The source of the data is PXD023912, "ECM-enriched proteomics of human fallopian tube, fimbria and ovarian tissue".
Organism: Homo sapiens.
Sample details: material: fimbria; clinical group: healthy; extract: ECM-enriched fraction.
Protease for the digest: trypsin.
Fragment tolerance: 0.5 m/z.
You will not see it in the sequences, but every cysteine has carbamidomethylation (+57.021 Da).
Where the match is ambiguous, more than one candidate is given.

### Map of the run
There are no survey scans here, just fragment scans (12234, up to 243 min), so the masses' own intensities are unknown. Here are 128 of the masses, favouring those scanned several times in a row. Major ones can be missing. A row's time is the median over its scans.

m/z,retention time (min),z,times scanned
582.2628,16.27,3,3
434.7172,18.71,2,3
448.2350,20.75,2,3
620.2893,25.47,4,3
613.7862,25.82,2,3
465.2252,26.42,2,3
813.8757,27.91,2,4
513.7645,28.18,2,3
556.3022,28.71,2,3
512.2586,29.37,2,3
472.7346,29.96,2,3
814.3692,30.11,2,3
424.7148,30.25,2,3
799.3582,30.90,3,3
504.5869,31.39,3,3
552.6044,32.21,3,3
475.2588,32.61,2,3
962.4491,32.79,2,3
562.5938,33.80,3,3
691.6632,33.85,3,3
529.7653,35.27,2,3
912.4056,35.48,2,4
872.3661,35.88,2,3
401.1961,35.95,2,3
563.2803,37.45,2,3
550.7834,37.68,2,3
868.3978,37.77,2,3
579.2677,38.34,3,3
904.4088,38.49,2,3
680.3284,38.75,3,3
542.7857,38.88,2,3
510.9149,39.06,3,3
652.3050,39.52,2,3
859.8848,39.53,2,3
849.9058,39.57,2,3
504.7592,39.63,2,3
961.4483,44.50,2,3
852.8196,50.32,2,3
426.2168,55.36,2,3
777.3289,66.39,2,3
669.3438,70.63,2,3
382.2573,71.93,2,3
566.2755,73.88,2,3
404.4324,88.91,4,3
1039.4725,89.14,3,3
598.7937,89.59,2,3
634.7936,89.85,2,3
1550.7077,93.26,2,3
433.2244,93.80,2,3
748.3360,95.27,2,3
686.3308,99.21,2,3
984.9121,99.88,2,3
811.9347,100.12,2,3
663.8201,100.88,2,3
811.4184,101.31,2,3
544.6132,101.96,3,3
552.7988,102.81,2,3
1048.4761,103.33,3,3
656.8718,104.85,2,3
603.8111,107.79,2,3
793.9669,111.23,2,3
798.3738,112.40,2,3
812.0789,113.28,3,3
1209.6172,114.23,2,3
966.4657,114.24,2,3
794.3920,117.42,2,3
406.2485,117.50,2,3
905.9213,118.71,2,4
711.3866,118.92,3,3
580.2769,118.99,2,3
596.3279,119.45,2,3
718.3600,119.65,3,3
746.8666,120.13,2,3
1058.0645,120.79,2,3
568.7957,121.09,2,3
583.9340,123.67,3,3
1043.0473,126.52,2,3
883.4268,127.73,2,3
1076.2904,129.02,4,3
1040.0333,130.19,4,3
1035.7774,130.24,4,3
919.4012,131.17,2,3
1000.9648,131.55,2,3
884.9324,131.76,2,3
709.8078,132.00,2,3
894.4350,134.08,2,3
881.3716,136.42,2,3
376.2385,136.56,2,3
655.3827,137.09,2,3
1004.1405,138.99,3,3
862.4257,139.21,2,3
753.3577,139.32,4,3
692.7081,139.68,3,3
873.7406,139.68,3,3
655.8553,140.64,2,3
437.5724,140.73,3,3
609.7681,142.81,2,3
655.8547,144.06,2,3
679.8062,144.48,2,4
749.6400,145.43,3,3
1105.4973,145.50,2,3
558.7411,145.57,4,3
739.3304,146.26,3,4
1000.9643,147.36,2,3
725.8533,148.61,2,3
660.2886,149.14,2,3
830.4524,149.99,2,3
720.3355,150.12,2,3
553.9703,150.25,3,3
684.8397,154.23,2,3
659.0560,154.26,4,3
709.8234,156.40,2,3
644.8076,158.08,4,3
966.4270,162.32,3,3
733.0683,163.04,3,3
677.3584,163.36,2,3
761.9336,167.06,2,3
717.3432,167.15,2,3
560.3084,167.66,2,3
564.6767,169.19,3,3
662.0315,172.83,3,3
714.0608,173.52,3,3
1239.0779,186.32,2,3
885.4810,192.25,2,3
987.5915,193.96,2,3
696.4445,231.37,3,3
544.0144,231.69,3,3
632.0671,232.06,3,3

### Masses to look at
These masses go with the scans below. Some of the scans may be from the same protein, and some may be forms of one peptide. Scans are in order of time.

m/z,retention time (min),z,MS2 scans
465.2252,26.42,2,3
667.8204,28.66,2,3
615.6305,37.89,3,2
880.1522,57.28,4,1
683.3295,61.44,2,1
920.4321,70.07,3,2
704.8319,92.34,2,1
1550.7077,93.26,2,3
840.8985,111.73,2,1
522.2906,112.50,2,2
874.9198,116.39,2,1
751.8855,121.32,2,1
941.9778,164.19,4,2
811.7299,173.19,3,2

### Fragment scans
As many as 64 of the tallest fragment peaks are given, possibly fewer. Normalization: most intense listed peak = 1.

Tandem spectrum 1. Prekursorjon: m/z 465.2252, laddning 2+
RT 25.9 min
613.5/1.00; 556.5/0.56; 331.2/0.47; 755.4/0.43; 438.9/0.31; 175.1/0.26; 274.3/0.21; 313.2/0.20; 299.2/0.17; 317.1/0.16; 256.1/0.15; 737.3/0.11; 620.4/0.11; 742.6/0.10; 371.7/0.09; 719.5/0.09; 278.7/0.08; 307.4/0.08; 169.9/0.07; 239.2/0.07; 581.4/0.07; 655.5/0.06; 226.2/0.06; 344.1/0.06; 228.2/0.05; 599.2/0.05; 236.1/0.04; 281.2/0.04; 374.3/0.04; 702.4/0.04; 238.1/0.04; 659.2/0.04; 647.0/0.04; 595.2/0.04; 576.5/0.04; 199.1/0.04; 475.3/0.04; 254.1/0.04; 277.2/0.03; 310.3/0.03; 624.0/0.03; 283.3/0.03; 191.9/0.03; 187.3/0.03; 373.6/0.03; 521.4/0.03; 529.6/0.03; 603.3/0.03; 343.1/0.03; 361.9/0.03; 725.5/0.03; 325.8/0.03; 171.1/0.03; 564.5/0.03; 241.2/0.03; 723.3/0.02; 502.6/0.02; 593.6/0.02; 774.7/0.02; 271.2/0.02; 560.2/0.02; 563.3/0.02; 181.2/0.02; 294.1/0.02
Peak labels:
y1+	175.1
y2-H2O+	256.1
y2+	274.3
b3-H2O+	299.2
y3-H2O+	313.2
b3+	317.1
y3+	331.2
y7++	371.7
b4+	374.3
y5+	556.5
b6-H2O+	581.4
b6+	599.2
y6+	613.5
b8-H2O+	737.3
y7+	742.6
b8+	755.4
Sequences that fit:
#1 (+43.01)-GSEGPQGVR (highly likely)
Protein: Collagen alpha-1(I) chain (COL1A1, P02452)

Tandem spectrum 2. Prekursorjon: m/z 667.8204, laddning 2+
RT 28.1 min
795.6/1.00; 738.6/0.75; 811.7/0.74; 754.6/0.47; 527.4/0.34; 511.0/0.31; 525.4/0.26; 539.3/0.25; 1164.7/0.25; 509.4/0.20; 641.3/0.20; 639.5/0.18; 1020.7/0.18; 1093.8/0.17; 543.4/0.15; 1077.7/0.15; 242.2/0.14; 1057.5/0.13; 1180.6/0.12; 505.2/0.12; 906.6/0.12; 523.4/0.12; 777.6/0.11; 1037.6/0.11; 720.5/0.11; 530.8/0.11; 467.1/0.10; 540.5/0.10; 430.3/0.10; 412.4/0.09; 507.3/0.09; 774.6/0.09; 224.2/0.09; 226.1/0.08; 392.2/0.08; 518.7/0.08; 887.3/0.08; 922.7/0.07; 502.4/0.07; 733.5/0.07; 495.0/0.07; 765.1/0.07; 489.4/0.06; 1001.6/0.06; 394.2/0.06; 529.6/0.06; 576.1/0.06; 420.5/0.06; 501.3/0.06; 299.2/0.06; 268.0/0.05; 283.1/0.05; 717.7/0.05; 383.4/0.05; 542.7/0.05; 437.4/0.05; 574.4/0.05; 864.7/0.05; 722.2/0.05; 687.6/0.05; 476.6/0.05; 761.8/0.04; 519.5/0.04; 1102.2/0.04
Peak labels:
y2-H2O+	242.2
b5-H2O+	394.2
b5+	412.4
y4+	430.3
y5-H2O+	509.4
y11++	511.0
b6-NH3+	523.4
y5+	527.4
y14++	639.5
y8-H2O+	720.5
b9-H2O+	733.5
y8+	738.6
y9+	795.6
y10-NH3+	906.6
b12-NH3+	1001.6
y11+	1020.7
y12+	1077.7
y13+	1164.7
Sequences that fit:
#1 GP(+15.99)SGPQGPGGPP(+15.99)GP(+15.99)K (about even)
#2 GP(+15.99)SGPQGPGGP(+15.99)P(+15.99)GPK (less likely)
Localization is not certain.
Protein: Collagen alpha-1(I) chain (COL1A1, P02452), if the peptide is right

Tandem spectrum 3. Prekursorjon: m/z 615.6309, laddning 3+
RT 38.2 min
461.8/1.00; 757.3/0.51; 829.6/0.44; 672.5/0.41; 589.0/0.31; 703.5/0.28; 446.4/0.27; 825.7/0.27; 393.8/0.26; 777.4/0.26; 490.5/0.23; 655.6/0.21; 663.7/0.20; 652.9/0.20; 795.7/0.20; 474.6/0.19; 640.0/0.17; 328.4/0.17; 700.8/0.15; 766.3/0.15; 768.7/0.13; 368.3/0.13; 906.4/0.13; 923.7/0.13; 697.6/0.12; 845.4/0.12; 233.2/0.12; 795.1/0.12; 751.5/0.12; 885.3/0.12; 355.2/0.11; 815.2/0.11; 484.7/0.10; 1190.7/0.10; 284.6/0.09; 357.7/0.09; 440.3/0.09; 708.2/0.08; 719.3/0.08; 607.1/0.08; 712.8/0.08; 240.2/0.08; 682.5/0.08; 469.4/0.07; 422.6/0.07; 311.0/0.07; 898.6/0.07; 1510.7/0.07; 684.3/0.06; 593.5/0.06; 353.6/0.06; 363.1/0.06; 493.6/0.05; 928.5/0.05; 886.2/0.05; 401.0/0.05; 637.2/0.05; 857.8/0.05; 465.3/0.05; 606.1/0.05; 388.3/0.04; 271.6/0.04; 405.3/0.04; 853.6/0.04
Peak labels:
y7++	328.4
y4+	388.3
b5+	440.3
y10++	461.8
y11++	490.5
y7+	655.6
y16++	703.5
y8+	712.8
b9+	795.7
y9+	825.7
y19++	845.4
b11+	923.7
b14+	1190.7
Sequences that fit:
#1 VGP(+15.99)P(+15.99)GPSGNAGPP(+15.99)GPP(+15.99)GP(+15.99)AGK (less likely)
#2 VGP(+15.99)P(+15.99)GPSGNAGPP(+15.99)GP(+15.99)P(+15.99)GPAGK (less likely)
#3 VGP(+15.99)P(+15.99)GPSGNAGPP(+15.99)GP(+15.99)PGP(+15.99)AGK (less likely)
Localization is not certain.
Protein: Collagen alpha-1(I) chain (COL1A1, P02452), if the peptide is right

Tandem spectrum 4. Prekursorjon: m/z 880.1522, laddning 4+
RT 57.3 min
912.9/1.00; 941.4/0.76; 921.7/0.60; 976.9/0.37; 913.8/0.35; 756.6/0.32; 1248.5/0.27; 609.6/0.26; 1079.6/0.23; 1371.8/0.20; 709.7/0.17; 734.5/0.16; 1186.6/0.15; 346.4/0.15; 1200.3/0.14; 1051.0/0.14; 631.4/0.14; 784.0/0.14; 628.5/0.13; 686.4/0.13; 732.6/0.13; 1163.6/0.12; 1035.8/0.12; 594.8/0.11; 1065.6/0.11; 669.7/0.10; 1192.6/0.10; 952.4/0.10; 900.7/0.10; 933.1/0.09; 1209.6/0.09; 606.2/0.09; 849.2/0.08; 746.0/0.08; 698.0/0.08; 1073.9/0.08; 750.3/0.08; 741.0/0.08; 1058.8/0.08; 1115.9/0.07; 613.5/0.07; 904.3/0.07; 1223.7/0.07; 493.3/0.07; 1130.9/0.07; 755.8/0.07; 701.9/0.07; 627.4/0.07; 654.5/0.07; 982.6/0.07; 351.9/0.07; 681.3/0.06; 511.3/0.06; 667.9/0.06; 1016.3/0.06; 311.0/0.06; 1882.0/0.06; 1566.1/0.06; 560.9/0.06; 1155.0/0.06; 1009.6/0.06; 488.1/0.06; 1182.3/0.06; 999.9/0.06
Peak labels:
y4+	346.4
y7-H2O+	613.5
b7+	627.4
y7+	631.4
b15++	681.3
y15++	686.4
b8+	756.6
y20++	912.9
y31+++	921.7
y21++	941.4
b21++	952.4
y22++	976.9
y34+++	1035.8
y23++	1051.0
y37+++	1130.9
y13+	1186.6
y28++	1248.5
y15+	1371.8
y21+	1882.0
Sequences that fit:
#1 GAP(+15.99)GDRGEP(+15.99)GPP(+15.99)GPAGFAGPP(+15.99)GADGQP(+15.99)GAKGEP(+15.99)GDAGAK (about even)
#2 GAP(+15.99)GDRGEP(+15.99)GPPGP(+15.99)AGFAGPP(+15.99)GADGQP(+15.99)GAKGEP(+15.99)GDAGAK (less likely)
#3 GAP(+15.99)GDRGEP(+15.99)GPP(+15.99)GPAGFAGP(+15.99)PGADGQP(+15.99)GAKGEP(+15.99)GDAGAK (less likely)
Localization is not certain.
Protein: Collagen alpha-1(I) chain (COL1A1, P02452), if the peptide is right

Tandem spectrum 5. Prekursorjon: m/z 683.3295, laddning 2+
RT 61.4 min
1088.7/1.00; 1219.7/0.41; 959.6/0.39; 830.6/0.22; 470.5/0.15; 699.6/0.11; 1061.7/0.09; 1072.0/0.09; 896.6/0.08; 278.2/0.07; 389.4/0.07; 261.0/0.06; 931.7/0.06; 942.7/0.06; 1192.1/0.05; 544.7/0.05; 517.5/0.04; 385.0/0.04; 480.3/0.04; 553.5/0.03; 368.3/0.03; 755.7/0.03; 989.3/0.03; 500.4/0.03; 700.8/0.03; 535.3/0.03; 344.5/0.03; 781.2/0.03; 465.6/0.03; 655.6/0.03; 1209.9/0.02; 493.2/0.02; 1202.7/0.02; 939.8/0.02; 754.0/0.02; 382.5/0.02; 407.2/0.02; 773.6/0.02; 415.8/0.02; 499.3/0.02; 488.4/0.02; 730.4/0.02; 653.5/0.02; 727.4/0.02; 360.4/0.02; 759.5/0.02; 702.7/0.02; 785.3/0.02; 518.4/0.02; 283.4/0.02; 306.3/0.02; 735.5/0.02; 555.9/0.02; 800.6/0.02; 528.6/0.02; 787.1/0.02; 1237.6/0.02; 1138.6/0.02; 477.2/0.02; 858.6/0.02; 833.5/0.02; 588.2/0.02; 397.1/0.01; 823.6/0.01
Peak labels:
y2+	278.2
b4+	470.5
b5-H2O+	553.5
b6+	699.6
b6+ 13C	700.8
b7+	830.6
y7+	896.6
a8+	931.7
b8-NH3+	942.7
b8+	959.6
b9+	1088.7
b10-NH3+	1202.7
y10+	1209.9
b10+	1219.7
Sequences that fit:
#1 RALETQMEEMK (almost certain)
Protein: Myosin-11 (MYH11, P35749)

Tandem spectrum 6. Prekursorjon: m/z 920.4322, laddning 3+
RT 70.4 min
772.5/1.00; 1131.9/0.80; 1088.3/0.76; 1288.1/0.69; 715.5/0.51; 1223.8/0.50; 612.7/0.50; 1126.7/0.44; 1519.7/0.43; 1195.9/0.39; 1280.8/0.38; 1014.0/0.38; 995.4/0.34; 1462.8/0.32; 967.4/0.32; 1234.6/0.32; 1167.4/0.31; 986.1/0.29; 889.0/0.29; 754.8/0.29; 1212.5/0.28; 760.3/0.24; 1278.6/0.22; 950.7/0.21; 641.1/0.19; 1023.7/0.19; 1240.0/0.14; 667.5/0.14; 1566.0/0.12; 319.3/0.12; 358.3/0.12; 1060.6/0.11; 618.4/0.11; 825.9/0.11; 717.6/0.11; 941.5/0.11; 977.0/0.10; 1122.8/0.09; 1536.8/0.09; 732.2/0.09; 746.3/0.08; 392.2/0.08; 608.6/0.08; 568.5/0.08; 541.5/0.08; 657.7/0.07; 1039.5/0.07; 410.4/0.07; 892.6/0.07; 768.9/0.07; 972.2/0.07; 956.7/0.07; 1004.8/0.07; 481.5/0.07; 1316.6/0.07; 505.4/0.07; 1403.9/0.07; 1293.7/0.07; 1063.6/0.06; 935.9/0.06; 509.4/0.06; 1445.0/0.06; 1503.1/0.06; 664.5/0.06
Peak labels:
y3+	319.3
y7++	358.3
b5-NH3+	410.4
y5+	505.4
b12++	541.5
y13++	612.7
y6+	618.4
y14++	641.1
y7+	715.5
y16++ or y24+++	754.8
b17-H2O++	760.3
b17++	768.9
y8+	772.5
y10+	956.7
y21++	995.4
b12-H2O+	1063.6
y23++	1088.3
y24-H2O++	1122.8
y12+	1126.7
y24++	1131.9
y25++	1167.4
y26++	1195.9
b27-H2O++	1212.5
y13+	1223.8
b14-NH3+	1234.6
y14+	1280.8
y28++	1288.1
y29++	1316.6
b17+	1536.8
Sequences that fit:
#1 QGPSGASGERGPP(+15.99)GPMGPP(+15.99)GLAGPP(+15.99)GESGR (more likely than not)
Protein: Collagen alpha-1(I) chain (COL1A1, P02452), if the peptide is right

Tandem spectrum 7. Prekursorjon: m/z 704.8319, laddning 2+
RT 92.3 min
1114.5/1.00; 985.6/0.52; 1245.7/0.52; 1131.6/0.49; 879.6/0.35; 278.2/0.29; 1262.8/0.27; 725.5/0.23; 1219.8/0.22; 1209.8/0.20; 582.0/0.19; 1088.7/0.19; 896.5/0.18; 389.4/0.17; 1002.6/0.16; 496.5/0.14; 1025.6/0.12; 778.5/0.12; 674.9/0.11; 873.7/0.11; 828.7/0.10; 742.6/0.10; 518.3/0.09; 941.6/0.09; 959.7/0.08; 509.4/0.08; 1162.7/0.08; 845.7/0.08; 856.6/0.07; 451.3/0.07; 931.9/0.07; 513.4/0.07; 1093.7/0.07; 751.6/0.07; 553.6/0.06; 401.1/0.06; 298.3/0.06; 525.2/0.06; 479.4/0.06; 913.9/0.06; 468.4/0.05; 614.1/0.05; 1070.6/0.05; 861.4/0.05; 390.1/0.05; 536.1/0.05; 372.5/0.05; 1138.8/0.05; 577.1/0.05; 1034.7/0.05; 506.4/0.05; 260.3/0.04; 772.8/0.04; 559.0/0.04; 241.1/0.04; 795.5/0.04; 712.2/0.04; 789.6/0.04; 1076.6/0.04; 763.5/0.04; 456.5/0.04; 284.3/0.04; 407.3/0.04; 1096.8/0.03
Compared with scan 5, the neutral mass is about 43.00 Da heavier. The peaks in common include that scan's y2+, y7+ and y10+. Shifted by that mass: scan 5's b6+ to 742.6, b7+ to 873.7, b8+ to 1002.6, b9+ to 1131.6, b10+ to 1262.8.
Peak labels:
y2-H2O+	260.3
y2+	278.2
y3-H2O+ or y6-H2O++	389.4
y3+	407.3
b4-NH3+	496.5
y4-H2O+	518.3
b6-NH3+	725.5
b6+	742.6
y6-NH3+	778.5
y6+	795.5
a7+	845.7
b7-NH3+	856.6
b7+	873.7
y7-NH3+	879.6
y7+	896.5
b8-NH3+	985.6
b8+	1002.6
y8+	1025.6
b9+	1131.6
y9+	1138.8
y10+	1209.8
b10-NH3+	1245.7
b10+	1262.8
Sequences that fit:
#1 (+43.01)-RALETQMEEMK (highly likely)
Protein: Myosin-11 (MYH11, P35749)

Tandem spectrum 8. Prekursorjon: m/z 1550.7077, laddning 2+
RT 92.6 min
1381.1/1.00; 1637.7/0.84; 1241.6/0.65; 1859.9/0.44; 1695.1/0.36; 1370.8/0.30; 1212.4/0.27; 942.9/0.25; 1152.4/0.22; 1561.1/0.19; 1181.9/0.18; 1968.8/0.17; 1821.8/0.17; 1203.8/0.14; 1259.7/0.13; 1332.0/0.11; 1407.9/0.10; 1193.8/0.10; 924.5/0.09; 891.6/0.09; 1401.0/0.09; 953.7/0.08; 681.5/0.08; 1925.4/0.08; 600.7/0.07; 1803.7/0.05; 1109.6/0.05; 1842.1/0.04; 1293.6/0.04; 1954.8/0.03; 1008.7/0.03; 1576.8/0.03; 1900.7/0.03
Peak labels:
y10-H2O+	924.5
y10+	942.9
y25++	1203.8
y13+	1241.6
y14+	1370.8
y29++	1381.1
b17+	1561.1
y17+	1637.7
y18+	1695.1
b20-H2O+	1842.1
b20+	1859.9
b21-H2O+	1954.8
Sequences that fit:
#1 GLP(+15.99)GP(+15.99)P(+15.99)GAPGPQGFQGPP(+15.99)GEP(+15.99)GEP(+15.99)GASGPMGPR (less likely)
#2 GLP(+15.99)GPP(+15.99)GAP(+15.99)GPQGFQGPP(+15.99)GEP(+15.99)GEPGASGPM(+15.99)GPR (less likely)
Localization is not certain.
Protein: Collagen alpha-1(I) chain (COL1A1, P02452), if the peptide is right

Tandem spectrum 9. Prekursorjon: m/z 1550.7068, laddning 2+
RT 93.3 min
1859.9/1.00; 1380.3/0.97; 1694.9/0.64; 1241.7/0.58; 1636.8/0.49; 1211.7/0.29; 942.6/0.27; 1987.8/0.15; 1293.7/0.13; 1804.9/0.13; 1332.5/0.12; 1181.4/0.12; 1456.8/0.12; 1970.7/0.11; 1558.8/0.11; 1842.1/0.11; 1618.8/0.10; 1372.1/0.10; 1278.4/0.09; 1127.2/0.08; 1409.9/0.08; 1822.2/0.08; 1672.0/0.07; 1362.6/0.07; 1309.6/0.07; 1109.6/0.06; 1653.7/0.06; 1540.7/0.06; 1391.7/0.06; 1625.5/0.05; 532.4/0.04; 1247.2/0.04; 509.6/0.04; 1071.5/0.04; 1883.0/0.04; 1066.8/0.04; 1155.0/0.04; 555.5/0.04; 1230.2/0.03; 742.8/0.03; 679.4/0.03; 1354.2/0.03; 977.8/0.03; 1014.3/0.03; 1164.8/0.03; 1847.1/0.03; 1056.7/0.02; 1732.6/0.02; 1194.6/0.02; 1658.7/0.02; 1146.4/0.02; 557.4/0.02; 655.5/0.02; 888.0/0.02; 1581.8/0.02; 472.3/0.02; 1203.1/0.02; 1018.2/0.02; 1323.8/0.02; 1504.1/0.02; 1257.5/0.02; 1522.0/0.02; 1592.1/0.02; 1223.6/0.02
Peak labels:
y5+	557.4
b8+	679.4
y10+	942.6
y21++	1014.3
b12-H2O+	1056.7
y11+	1071.5
y24++	1155.0
y25++	1211.7
y13+	1241.7
y26++	1247.2
b14+	1278.4
y31-H2O++	1456.8
y16+	1540.7
y18+	1694.9
y19-H2O+	1804.9
b20-H2O+	1842.1
b20+	1859.9
Sequences that fit:
#1 GLP(+15.99)GP(+15.99)PGAP(+15.99)GPQGFQGPP(+15.99)GEP(+15.99)GEP(+15.99)GASGPMGPR (less likely)
#2 GLP(+15.99)GPP(+15.99)GAP(+15.99)GPQGFQGPP(+15.99)GEP(+15.99)GEPGASGPM(+15.99)GPR (less likely)
Localization is not certain.
Protein: Collagen alpha-1(I) chain (COL1A1, P02452), if the peptide is right

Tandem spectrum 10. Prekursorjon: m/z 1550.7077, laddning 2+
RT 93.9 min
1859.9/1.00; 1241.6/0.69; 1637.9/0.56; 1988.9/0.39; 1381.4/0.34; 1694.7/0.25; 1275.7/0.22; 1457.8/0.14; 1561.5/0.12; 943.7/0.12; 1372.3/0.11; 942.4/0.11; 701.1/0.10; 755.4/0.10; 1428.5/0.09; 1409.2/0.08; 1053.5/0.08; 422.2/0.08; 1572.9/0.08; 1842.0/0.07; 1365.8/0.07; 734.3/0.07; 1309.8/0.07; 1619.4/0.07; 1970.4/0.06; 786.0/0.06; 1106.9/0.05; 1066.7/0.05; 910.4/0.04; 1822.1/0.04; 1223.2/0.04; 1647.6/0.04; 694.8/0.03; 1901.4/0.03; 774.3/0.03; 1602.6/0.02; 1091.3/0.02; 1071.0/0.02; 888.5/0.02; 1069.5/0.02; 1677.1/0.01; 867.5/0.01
Peak labels:
b9-H2O+	774.3
y10+	942.4
y11-H2O+	1053.5
y13+	1241.6
y27++	1275.7
y30++	1409.2
y17+	1637.9
y18+	1694.7
b20-H2O+	1842.0
b20+	1859.9
Sequences that fit:
#1 GLP(+15.99)GPP(+15.99)GAP(+15.99)GPQGFQGP(+15.99)PGEP(+15.99)GEPGASGPM(+15.99)GPR (less likely)
#2 GLPGPP(+15.99)GAP(+15.99)GP(+15.99)QGFQGP(+15.99)PGEP(+15.99)GEP(+15.99)GASGPMGPR (less likely)
Localization is not certain.
Protein: Collagen alpha-1(I) chain (COL1A1, P02452), if the peptide is right

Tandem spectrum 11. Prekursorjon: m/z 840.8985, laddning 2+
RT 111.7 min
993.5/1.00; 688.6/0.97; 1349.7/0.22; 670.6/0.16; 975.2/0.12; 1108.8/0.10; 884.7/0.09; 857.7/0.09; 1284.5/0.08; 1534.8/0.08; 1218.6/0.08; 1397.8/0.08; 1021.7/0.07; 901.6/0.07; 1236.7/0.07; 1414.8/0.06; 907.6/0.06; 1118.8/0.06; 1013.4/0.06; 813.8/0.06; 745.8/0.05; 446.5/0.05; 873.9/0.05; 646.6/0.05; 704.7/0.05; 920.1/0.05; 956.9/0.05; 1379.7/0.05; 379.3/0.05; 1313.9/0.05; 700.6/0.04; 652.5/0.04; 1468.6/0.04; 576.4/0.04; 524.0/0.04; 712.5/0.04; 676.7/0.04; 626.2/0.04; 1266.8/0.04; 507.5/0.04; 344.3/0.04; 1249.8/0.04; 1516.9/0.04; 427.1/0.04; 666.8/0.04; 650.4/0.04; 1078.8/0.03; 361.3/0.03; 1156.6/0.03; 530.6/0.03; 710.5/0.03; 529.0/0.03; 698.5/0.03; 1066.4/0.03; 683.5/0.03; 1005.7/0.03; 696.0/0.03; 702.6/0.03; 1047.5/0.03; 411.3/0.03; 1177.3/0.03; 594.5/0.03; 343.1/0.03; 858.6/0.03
Peak labels: nothing assigned
Sequences that fit: unknown

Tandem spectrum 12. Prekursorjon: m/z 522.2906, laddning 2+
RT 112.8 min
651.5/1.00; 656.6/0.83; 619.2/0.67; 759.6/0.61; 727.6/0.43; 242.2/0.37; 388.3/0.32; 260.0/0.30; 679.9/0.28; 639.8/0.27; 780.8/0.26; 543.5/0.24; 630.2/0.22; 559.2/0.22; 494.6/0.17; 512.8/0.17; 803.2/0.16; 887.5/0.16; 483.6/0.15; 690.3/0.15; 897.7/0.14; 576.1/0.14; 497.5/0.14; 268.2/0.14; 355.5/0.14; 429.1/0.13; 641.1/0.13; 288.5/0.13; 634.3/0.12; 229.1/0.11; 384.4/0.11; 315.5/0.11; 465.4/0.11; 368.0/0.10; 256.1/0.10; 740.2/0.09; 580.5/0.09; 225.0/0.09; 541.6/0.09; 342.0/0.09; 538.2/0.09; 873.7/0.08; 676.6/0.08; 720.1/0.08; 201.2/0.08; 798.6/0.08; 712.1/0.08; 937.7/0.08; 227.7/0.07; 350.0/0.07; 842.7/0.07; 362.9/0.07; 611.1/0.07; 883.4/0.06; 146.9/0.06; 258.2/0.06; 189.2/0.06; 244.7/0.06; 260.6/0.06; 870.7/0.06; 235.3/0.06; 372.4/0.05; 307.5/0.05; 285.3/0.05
Peak labels:
y2-H2O+	242.2
b2-NH3+	268.2
b2+	285.3
y3+	388.3
b4+	543.5
b5+	656.6
y6+	759.6
y7-NH3+	870.7
y7+	887.5
b7+	897.7
Sequences that fit:
#1 (+43.01)-LQEEIQLK (highly likely)
Protein: Desmin (DES, P17661)

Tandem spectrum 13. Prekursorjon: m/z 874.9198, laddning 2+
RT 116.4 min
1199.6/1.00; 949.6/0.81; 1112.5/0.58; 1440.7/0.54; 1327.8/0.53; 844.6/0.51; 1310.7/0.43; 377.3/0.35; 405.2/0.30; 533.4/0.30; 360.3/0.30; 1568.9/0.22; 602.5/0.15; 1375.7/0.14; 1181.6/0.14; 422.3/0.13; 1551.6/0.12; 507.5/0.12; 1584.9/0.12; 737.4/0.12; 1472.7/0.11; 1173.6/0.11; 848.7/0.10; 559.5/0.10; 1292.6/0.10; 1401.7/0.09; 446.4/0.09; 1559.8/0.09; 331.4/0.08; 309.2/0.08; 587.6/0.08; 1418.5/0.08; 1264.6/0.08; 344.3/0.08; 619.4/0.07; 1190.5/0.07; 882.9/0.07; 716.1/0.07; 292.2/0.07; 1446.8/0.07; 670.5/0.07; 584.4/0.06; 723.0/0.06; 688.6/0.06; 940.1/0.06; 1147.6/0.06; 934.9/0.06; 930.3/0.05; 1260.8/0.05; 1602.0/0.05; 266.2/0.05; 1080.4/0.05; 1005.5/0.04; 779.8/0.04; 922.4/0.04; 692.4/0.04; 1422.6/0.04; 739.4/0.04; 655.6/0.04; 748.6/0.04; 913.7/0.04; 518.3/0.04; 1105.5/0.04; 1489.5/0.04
Peak labels:
b2-NH3+	292.2
b2+	309.2
y3+	331.4
b3+	422.3
y4+	446.4
b4-NH3+	533.4
y5+	559.5
b5-H2O+	619.4
y6-H2O+	670.5
y6+	688.6
y7+	848.7
y8+	949.6
y9+	1112.5
b9-NH3+	1173.6
y10-H2O+	1181.6
b9+	1190.5
y10+	1199.6
y11-NH3+	1310.7
y11+	1327.8
b11-NH3+	1401.7
y12+	1440.7
b12-NH3+	1472.7
y13+	1568.9
b13-H2O+	1584.9
Sequences that fit:
#1 (+43.01)-HQIQSYTCEIDALK (highly likely)
Protein: Desmin (DES, P17661)

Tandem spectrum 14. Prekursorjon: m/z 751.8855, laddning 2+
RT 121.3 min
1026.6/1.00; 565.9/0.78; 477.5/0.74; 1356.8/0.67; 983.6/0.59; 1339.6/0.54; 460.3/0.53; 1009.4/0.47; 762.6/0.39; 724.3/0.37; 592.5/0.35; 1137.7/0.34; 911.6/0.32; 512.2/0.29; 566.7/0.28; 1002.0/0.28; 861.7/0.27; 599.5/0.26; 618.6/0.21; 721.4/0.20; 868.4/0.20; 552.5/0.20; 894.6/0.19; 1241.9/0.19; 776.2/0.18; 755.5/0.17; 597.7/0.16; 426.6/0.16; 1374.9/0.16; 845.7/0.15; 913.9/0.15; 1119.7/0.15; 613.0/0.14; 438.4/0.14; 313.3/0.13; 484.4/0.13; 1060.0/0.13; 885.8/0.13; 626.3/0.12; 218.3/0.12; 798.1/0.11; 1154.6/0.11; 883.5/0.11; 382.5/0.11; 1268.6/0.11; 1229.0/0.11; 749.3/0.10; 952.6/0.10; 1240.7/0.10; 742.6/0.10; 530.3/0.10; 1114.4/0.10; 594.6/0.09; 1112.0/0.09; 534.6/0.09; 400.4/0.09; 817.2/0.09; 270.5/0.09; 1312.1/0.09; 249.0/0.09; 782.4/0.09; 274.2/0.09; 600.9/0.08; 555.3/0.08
Peak labels:
y2+	218.3
y4+	477.5
b4-NH3+	512.2
y10++	565.9
y5+	592.5
y7+	762.6
y8+	861.7
b8-NH3+	894.6
b8+	911.6
b9+	1026.6
b10-NH3+	1137.7
b10+	1154.6
b12+	1356.8
Sequences that fit:
#1 (+43.01)-DVDRIVGLDQMAK (more likely than not)
Protein: Myosin-11 (MYH11, P35749), if the peptide is right

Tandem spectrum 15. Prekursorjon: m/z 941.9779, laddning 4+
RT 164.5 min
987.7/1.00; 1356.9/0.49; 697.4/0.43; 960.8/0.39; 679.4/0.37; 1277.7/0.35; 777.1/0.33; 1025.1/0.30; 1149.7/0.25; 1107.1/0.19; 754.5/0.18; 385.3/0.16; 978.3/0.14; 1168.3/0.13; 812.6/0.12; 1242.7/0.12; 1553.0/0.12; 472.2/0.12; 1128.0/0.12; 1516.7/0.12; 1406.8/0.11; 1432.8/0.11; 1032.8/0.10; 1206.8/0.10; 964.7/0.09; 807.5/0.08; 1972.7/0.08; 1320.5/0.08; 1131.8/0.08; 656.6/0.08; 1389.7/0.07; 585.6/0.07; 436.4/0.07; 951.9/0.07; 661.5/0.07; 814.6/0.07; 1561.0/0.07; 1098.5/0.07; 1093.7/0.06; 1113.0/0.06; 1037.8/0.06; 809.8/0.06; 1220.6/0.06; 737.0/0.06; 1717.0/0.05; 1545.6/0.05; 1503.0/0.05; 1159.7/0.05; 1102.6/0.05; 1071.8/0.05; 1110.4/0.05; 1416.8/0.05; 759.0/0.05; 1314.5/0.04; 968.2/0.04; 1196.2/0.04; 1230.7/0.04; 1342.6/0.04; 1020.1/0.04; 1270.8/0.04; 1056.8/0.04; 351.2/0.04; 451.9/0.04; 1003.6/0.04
Peak labels:
y3+	385.3
y5+	585.6
y6+	656.6
b7-H2O+	679.4
b7+	697.4
b8+	754.5
y15++	777.1
y16++	812.6
y8+	814.6
y20++	960.8
b10+	964.7
b21++	987.7
b11-H2O+	1003.6
y21++	1025.1
y10+	1032.8
b23++	1071.8
b24++	1107.1
y11+	1131.8
b26-H2O++	1196.2
y13+	1356.9
b15+	1432.8
y15+	1553.0
b16+	1561.0
b18+	1717.0
Sequences that fit:
#1 DGQEGPIGPP(+15.99)GPQGEQGVEGAPAAPVPQVAFSAALSLPR (less likely)
Protein: EMILIN-1 (EMILIN1, Q9Y6C2), if the peptide is right

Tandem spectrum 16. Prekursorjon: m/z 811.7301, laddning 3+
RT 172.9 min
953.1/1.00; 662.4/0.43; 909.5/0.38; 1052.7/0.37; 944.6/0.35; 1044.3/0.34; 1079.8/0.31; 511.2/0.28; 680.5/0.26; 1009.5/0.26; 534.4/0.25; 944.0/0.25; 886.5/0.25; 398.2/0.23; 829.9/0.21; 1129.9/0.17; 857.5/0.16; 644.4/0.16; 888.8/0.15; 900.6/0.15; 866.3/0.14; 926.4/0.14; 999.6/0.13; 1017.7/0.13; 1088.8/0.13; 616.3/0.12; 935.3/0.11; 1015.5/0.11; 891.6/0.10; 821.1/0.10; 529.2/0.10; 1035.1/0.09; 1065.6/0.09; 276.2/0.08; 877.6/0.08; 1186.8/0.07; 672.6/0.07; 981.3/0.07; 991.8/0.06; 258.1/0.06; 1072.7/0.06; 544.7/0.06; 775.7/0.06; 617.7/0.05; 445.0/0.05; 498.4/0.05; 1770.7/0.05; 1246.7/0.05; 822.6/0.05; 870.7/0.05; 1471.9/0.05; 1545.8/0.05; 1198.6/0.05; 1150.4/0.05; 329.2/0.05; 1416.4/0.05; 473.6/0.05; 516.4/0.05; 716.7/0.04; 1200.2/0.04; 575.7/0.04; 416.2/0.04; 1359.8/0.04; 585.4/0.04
Peak labels:
y2+	276.2
b3+	329.2
b4-H2O+	398.2
b4+	416.2
y7++	445.0
y4-H2O+	516.4
b5+	529.2
y4+	534.4
b11-H2O++	585.4
b6+	616.3
y5-H2O+	644.4
y5+	662.4
y11-H2O++	672.6
y6+	775.7
b15-H2O++	821.1
b15++	829.9
y14++	866.3
y7-H2O+	870.7
b16-H2O++	877.6
b16++	886.5
y7+	888.8
y15-H2O++	900.6
y15++	909.5
b9+	944.6
y16++	953.1
y8-H2O+	999.6
y17++	1009.5
b18++	1015.5
y8+	1017.7
y18-H2O++	1044.3
y18++	1052.7
b10+	1072.7
b19++	1079.8
y19++	1088.8
y10+	1246.7
y12-H2O+	1471.9
b14+	1545.8
Sequences that fit:
#1 (+43.01)-DVASLSSQLQDTQELLQEETR (highly likely)
Protein: Myosin-11 (MYH11, P35749)

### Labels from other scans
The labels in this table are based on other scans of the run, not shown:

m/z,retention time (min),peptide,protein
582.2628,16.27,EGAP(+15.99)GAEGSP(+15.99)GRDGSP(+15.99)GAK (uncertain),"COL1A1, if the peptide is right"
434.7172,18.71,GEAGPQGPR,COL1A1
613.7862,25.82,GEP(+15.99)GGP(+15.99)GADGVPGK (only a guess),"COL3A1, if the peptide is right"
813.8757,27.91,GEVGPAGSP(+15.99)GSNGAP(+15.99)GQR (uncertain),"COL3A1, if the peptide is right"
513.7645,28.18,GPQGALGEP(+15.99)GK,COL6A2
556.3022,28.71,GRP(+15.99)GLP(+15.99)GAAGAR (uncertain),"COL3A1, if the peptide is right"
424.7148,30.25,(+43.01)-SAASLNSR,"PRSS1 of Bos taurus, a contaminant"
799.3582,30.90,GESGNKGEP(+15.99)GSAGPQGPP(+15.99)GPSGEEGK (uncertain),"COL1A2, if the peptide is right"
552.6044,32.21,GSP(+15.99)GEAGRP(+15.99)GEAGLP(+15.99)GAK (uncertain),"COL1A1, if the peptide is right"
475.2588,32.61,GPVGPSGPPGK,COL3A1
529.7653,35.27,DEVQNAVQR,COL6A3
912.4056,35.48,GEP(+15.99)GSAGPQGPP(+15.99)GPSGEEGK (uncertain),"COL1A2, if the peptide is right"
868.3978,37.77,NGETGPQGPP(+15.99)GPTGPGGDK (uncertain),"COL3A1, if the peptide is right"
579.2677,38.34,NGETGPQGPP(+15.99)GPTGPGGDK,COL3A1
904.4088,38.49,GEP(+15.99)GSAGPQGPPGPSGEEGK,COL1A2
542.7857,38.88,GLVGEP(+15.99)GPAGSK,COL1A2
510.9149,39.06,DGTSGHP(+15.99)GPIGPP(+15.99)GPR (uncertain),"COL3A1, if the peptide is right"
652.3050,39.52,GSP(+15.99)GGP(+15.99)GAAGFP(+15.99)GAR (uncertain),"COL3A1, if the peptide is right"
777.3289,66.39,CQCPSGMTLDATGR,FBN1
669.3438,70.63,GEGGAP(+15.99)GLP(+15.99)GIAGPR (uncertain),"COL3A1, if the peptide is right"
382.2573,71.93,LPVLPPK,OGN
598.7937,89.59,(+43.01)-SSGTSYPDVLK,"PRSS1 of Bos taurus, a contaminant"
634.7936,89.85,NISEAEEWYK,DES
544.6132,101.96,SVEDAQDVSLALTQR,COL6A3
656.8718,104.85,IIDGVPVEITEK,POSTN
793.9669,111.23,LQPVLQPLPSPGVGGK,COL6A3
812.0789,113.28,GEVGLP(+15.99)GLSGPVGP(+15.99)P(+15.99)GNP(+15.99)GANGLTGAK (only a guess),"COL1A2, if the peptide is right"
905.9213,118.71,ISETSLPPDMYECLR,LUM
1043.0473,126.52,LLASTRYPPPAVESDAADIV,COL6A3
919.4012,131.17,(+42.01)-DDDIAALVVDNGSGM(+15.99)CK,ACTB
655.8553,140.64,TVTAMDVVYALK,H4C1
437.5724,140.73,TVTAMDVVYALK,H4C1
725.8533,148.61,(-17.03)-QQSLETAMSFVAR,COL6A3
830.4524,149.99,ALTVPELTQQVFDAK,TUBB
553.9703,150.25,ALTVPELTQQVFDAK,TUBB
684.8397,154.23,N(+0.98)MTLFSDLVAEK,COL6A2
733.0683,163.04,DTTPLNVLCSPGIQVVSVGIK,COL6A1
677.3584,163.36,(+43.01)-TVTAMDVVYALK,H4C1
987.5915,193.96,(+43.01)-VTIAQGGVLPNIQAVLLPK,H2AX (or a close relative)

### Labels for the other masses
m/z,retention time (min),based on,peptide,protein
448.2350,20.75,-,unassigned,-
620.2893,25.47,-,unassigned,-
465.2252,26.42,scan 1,(+43.01)-GSEGPQGVR,COL1A1
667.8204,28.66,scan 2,GP(+15.99)SGPQGPGGPP(+15.99)GP(+15.99)K (uncertain),"COL1A1, if the peptide is right"
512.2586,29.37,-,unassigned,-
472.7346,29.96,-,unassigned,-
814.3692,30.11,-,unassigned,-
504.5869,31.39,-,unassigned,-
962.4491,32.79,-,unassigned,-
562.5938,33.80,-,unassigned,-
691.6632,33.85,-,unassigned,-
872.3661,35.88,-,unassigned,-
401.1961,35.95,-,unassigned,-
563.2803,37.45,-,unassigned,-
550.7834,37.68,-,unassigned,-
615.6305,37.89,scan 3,VGP(+15.99)P(+15.99)GPSGNAGPP(+15.99)GPP(+15.99)GP(+15.99)AGK (only a guess),"COL1A1, if the peptide is right"
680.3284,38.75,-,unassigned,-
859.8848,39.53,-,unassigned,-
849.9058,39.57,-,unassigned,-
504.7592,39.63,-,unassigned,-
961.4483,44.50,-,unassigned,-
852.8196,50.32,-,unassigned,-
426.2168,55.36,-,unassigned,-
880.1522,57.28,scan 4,GAP(+15.99)GDRGEP(+15.99)GPP(+15.99)GPAGFAGPP(+15.99)GADGQP(+15.99)GAKGEP(+15.99)GDAGAK (uncertain),"COL1A1, if the peptide is right"
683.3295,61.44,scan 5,RALETQMEEMK,MYH11
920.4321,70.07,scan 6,QGPSGASGERGPP(+15.99)GPMGPP(+15.99)GLAGPP(+15.99)GESGR (uncertain),"COL1A1, if the peptide is right"
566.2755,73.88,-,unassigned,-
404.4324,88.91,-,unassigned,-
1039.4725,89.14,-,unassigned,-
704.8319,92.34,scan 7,(+43.01)-RALETQMEEMK,MYH11
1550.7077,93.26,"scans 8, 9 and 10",GLP(+15.99)GP(+15.99)PGAP(+15.99)GPQGFQGPP(+15.99)GEP(+15.99)GEP(+15.99)GASGPMGPR (only a guess),"COL1A1, if the peptide is right"
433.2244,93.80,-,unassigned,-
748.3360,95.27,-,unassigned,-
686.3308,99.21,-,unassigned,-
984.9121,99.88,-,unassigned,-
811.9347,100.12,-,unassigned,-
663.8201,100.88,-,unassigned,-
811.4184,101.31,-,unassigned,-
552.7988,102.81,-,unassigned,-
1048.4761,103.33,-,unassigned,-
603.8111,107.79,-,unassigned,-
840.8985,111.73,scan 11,unassigned,-
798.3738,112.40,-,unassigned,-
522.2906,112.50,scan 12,(+43.01)-LQEEIQLK,DES
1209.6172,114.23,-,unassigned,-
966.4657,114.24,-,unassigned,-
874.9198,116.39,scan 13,(+43.01)-HQIQSYTCEIDALK,DES
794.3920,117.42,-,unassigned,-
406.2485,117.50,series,"probably an ethoxylated polymer, in a series 44.026 Da apart in neutral mass",-
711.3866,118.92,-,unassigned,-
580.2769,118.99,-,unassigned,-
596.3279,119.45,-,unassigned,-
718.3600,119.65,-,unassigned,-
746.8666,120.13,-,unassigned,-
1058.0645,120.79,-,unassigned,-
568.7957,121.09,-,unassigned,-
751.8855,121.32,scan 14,(+43.01)-DVDRIVGLDQMAK (uncertain),"MYH11, if the peptide is right"
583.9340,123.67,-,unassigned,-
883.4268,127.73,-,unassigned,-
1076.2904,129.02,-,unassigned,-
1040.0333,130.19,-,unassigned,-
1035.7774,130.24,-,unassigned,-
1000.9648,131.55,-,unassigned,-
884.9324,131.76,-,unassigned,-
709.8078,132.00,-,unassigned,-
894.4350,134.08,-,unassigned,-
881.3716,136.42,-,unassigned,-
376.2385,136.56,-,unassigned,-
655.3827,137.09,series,"probably an ethoxylated polymer, in a series 44.026 Da apart in neutral mass",-
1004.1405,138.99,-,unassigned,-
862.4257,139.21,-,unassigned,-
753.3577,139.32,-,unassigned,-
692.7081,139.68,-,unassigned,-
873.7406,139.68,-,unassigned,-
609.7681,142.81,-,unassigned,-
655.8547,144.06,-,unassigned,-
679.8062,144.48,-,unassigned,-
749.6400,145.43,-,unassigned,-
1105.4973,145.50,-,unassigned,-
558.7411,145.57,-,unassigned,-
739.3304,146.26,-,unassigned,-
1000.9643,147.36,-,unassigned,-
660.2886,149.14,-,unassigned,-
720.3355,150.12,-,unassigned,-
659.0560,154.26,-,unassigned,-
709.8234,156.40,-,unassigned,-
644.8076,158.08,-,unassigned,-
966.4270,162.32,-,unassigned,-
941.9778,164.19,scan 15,DGQEGPIGPP(+15.99)GPQGEQGVEGAPAAPVPQVAFSAALSLPR (only a guess),"EMILIN1, if the peptide is right"
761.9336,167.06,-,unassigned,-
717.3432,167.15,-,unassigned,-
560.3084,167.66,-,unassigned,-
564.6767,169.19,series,"probably an ethoxylated polymer, in a series 44.026 Da apart in neutral mass",-
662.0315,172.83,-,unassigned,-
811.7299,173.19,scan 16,(+43.01)-DVASLSSQLQDTQELLQEETR,MYH11
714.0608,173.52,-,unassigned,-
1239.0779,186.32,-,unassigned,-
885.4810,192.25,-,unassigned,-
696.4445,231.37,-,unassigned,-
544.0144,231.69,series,"probably an ethoxylated polymer, in a series 44.026 Da apart in neutral mass",-
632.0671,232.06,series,"probably an ethoxylated polymer, in a series 44.026 Da apart in neutral mass",-

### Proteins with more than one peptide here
- Scans 5, 7 and 16: 2 peptides of Myosin-11 (MYH11, P35749). These scans cover residues 1309-1329 and 1535-1545 of its 1972 residues. Scan 14 may belong here too.
- Scans 12 and 13: 2 peptides of Desmin (DES, P17661). These scans cover residues 194-201 and 326-339 of its 470 residues.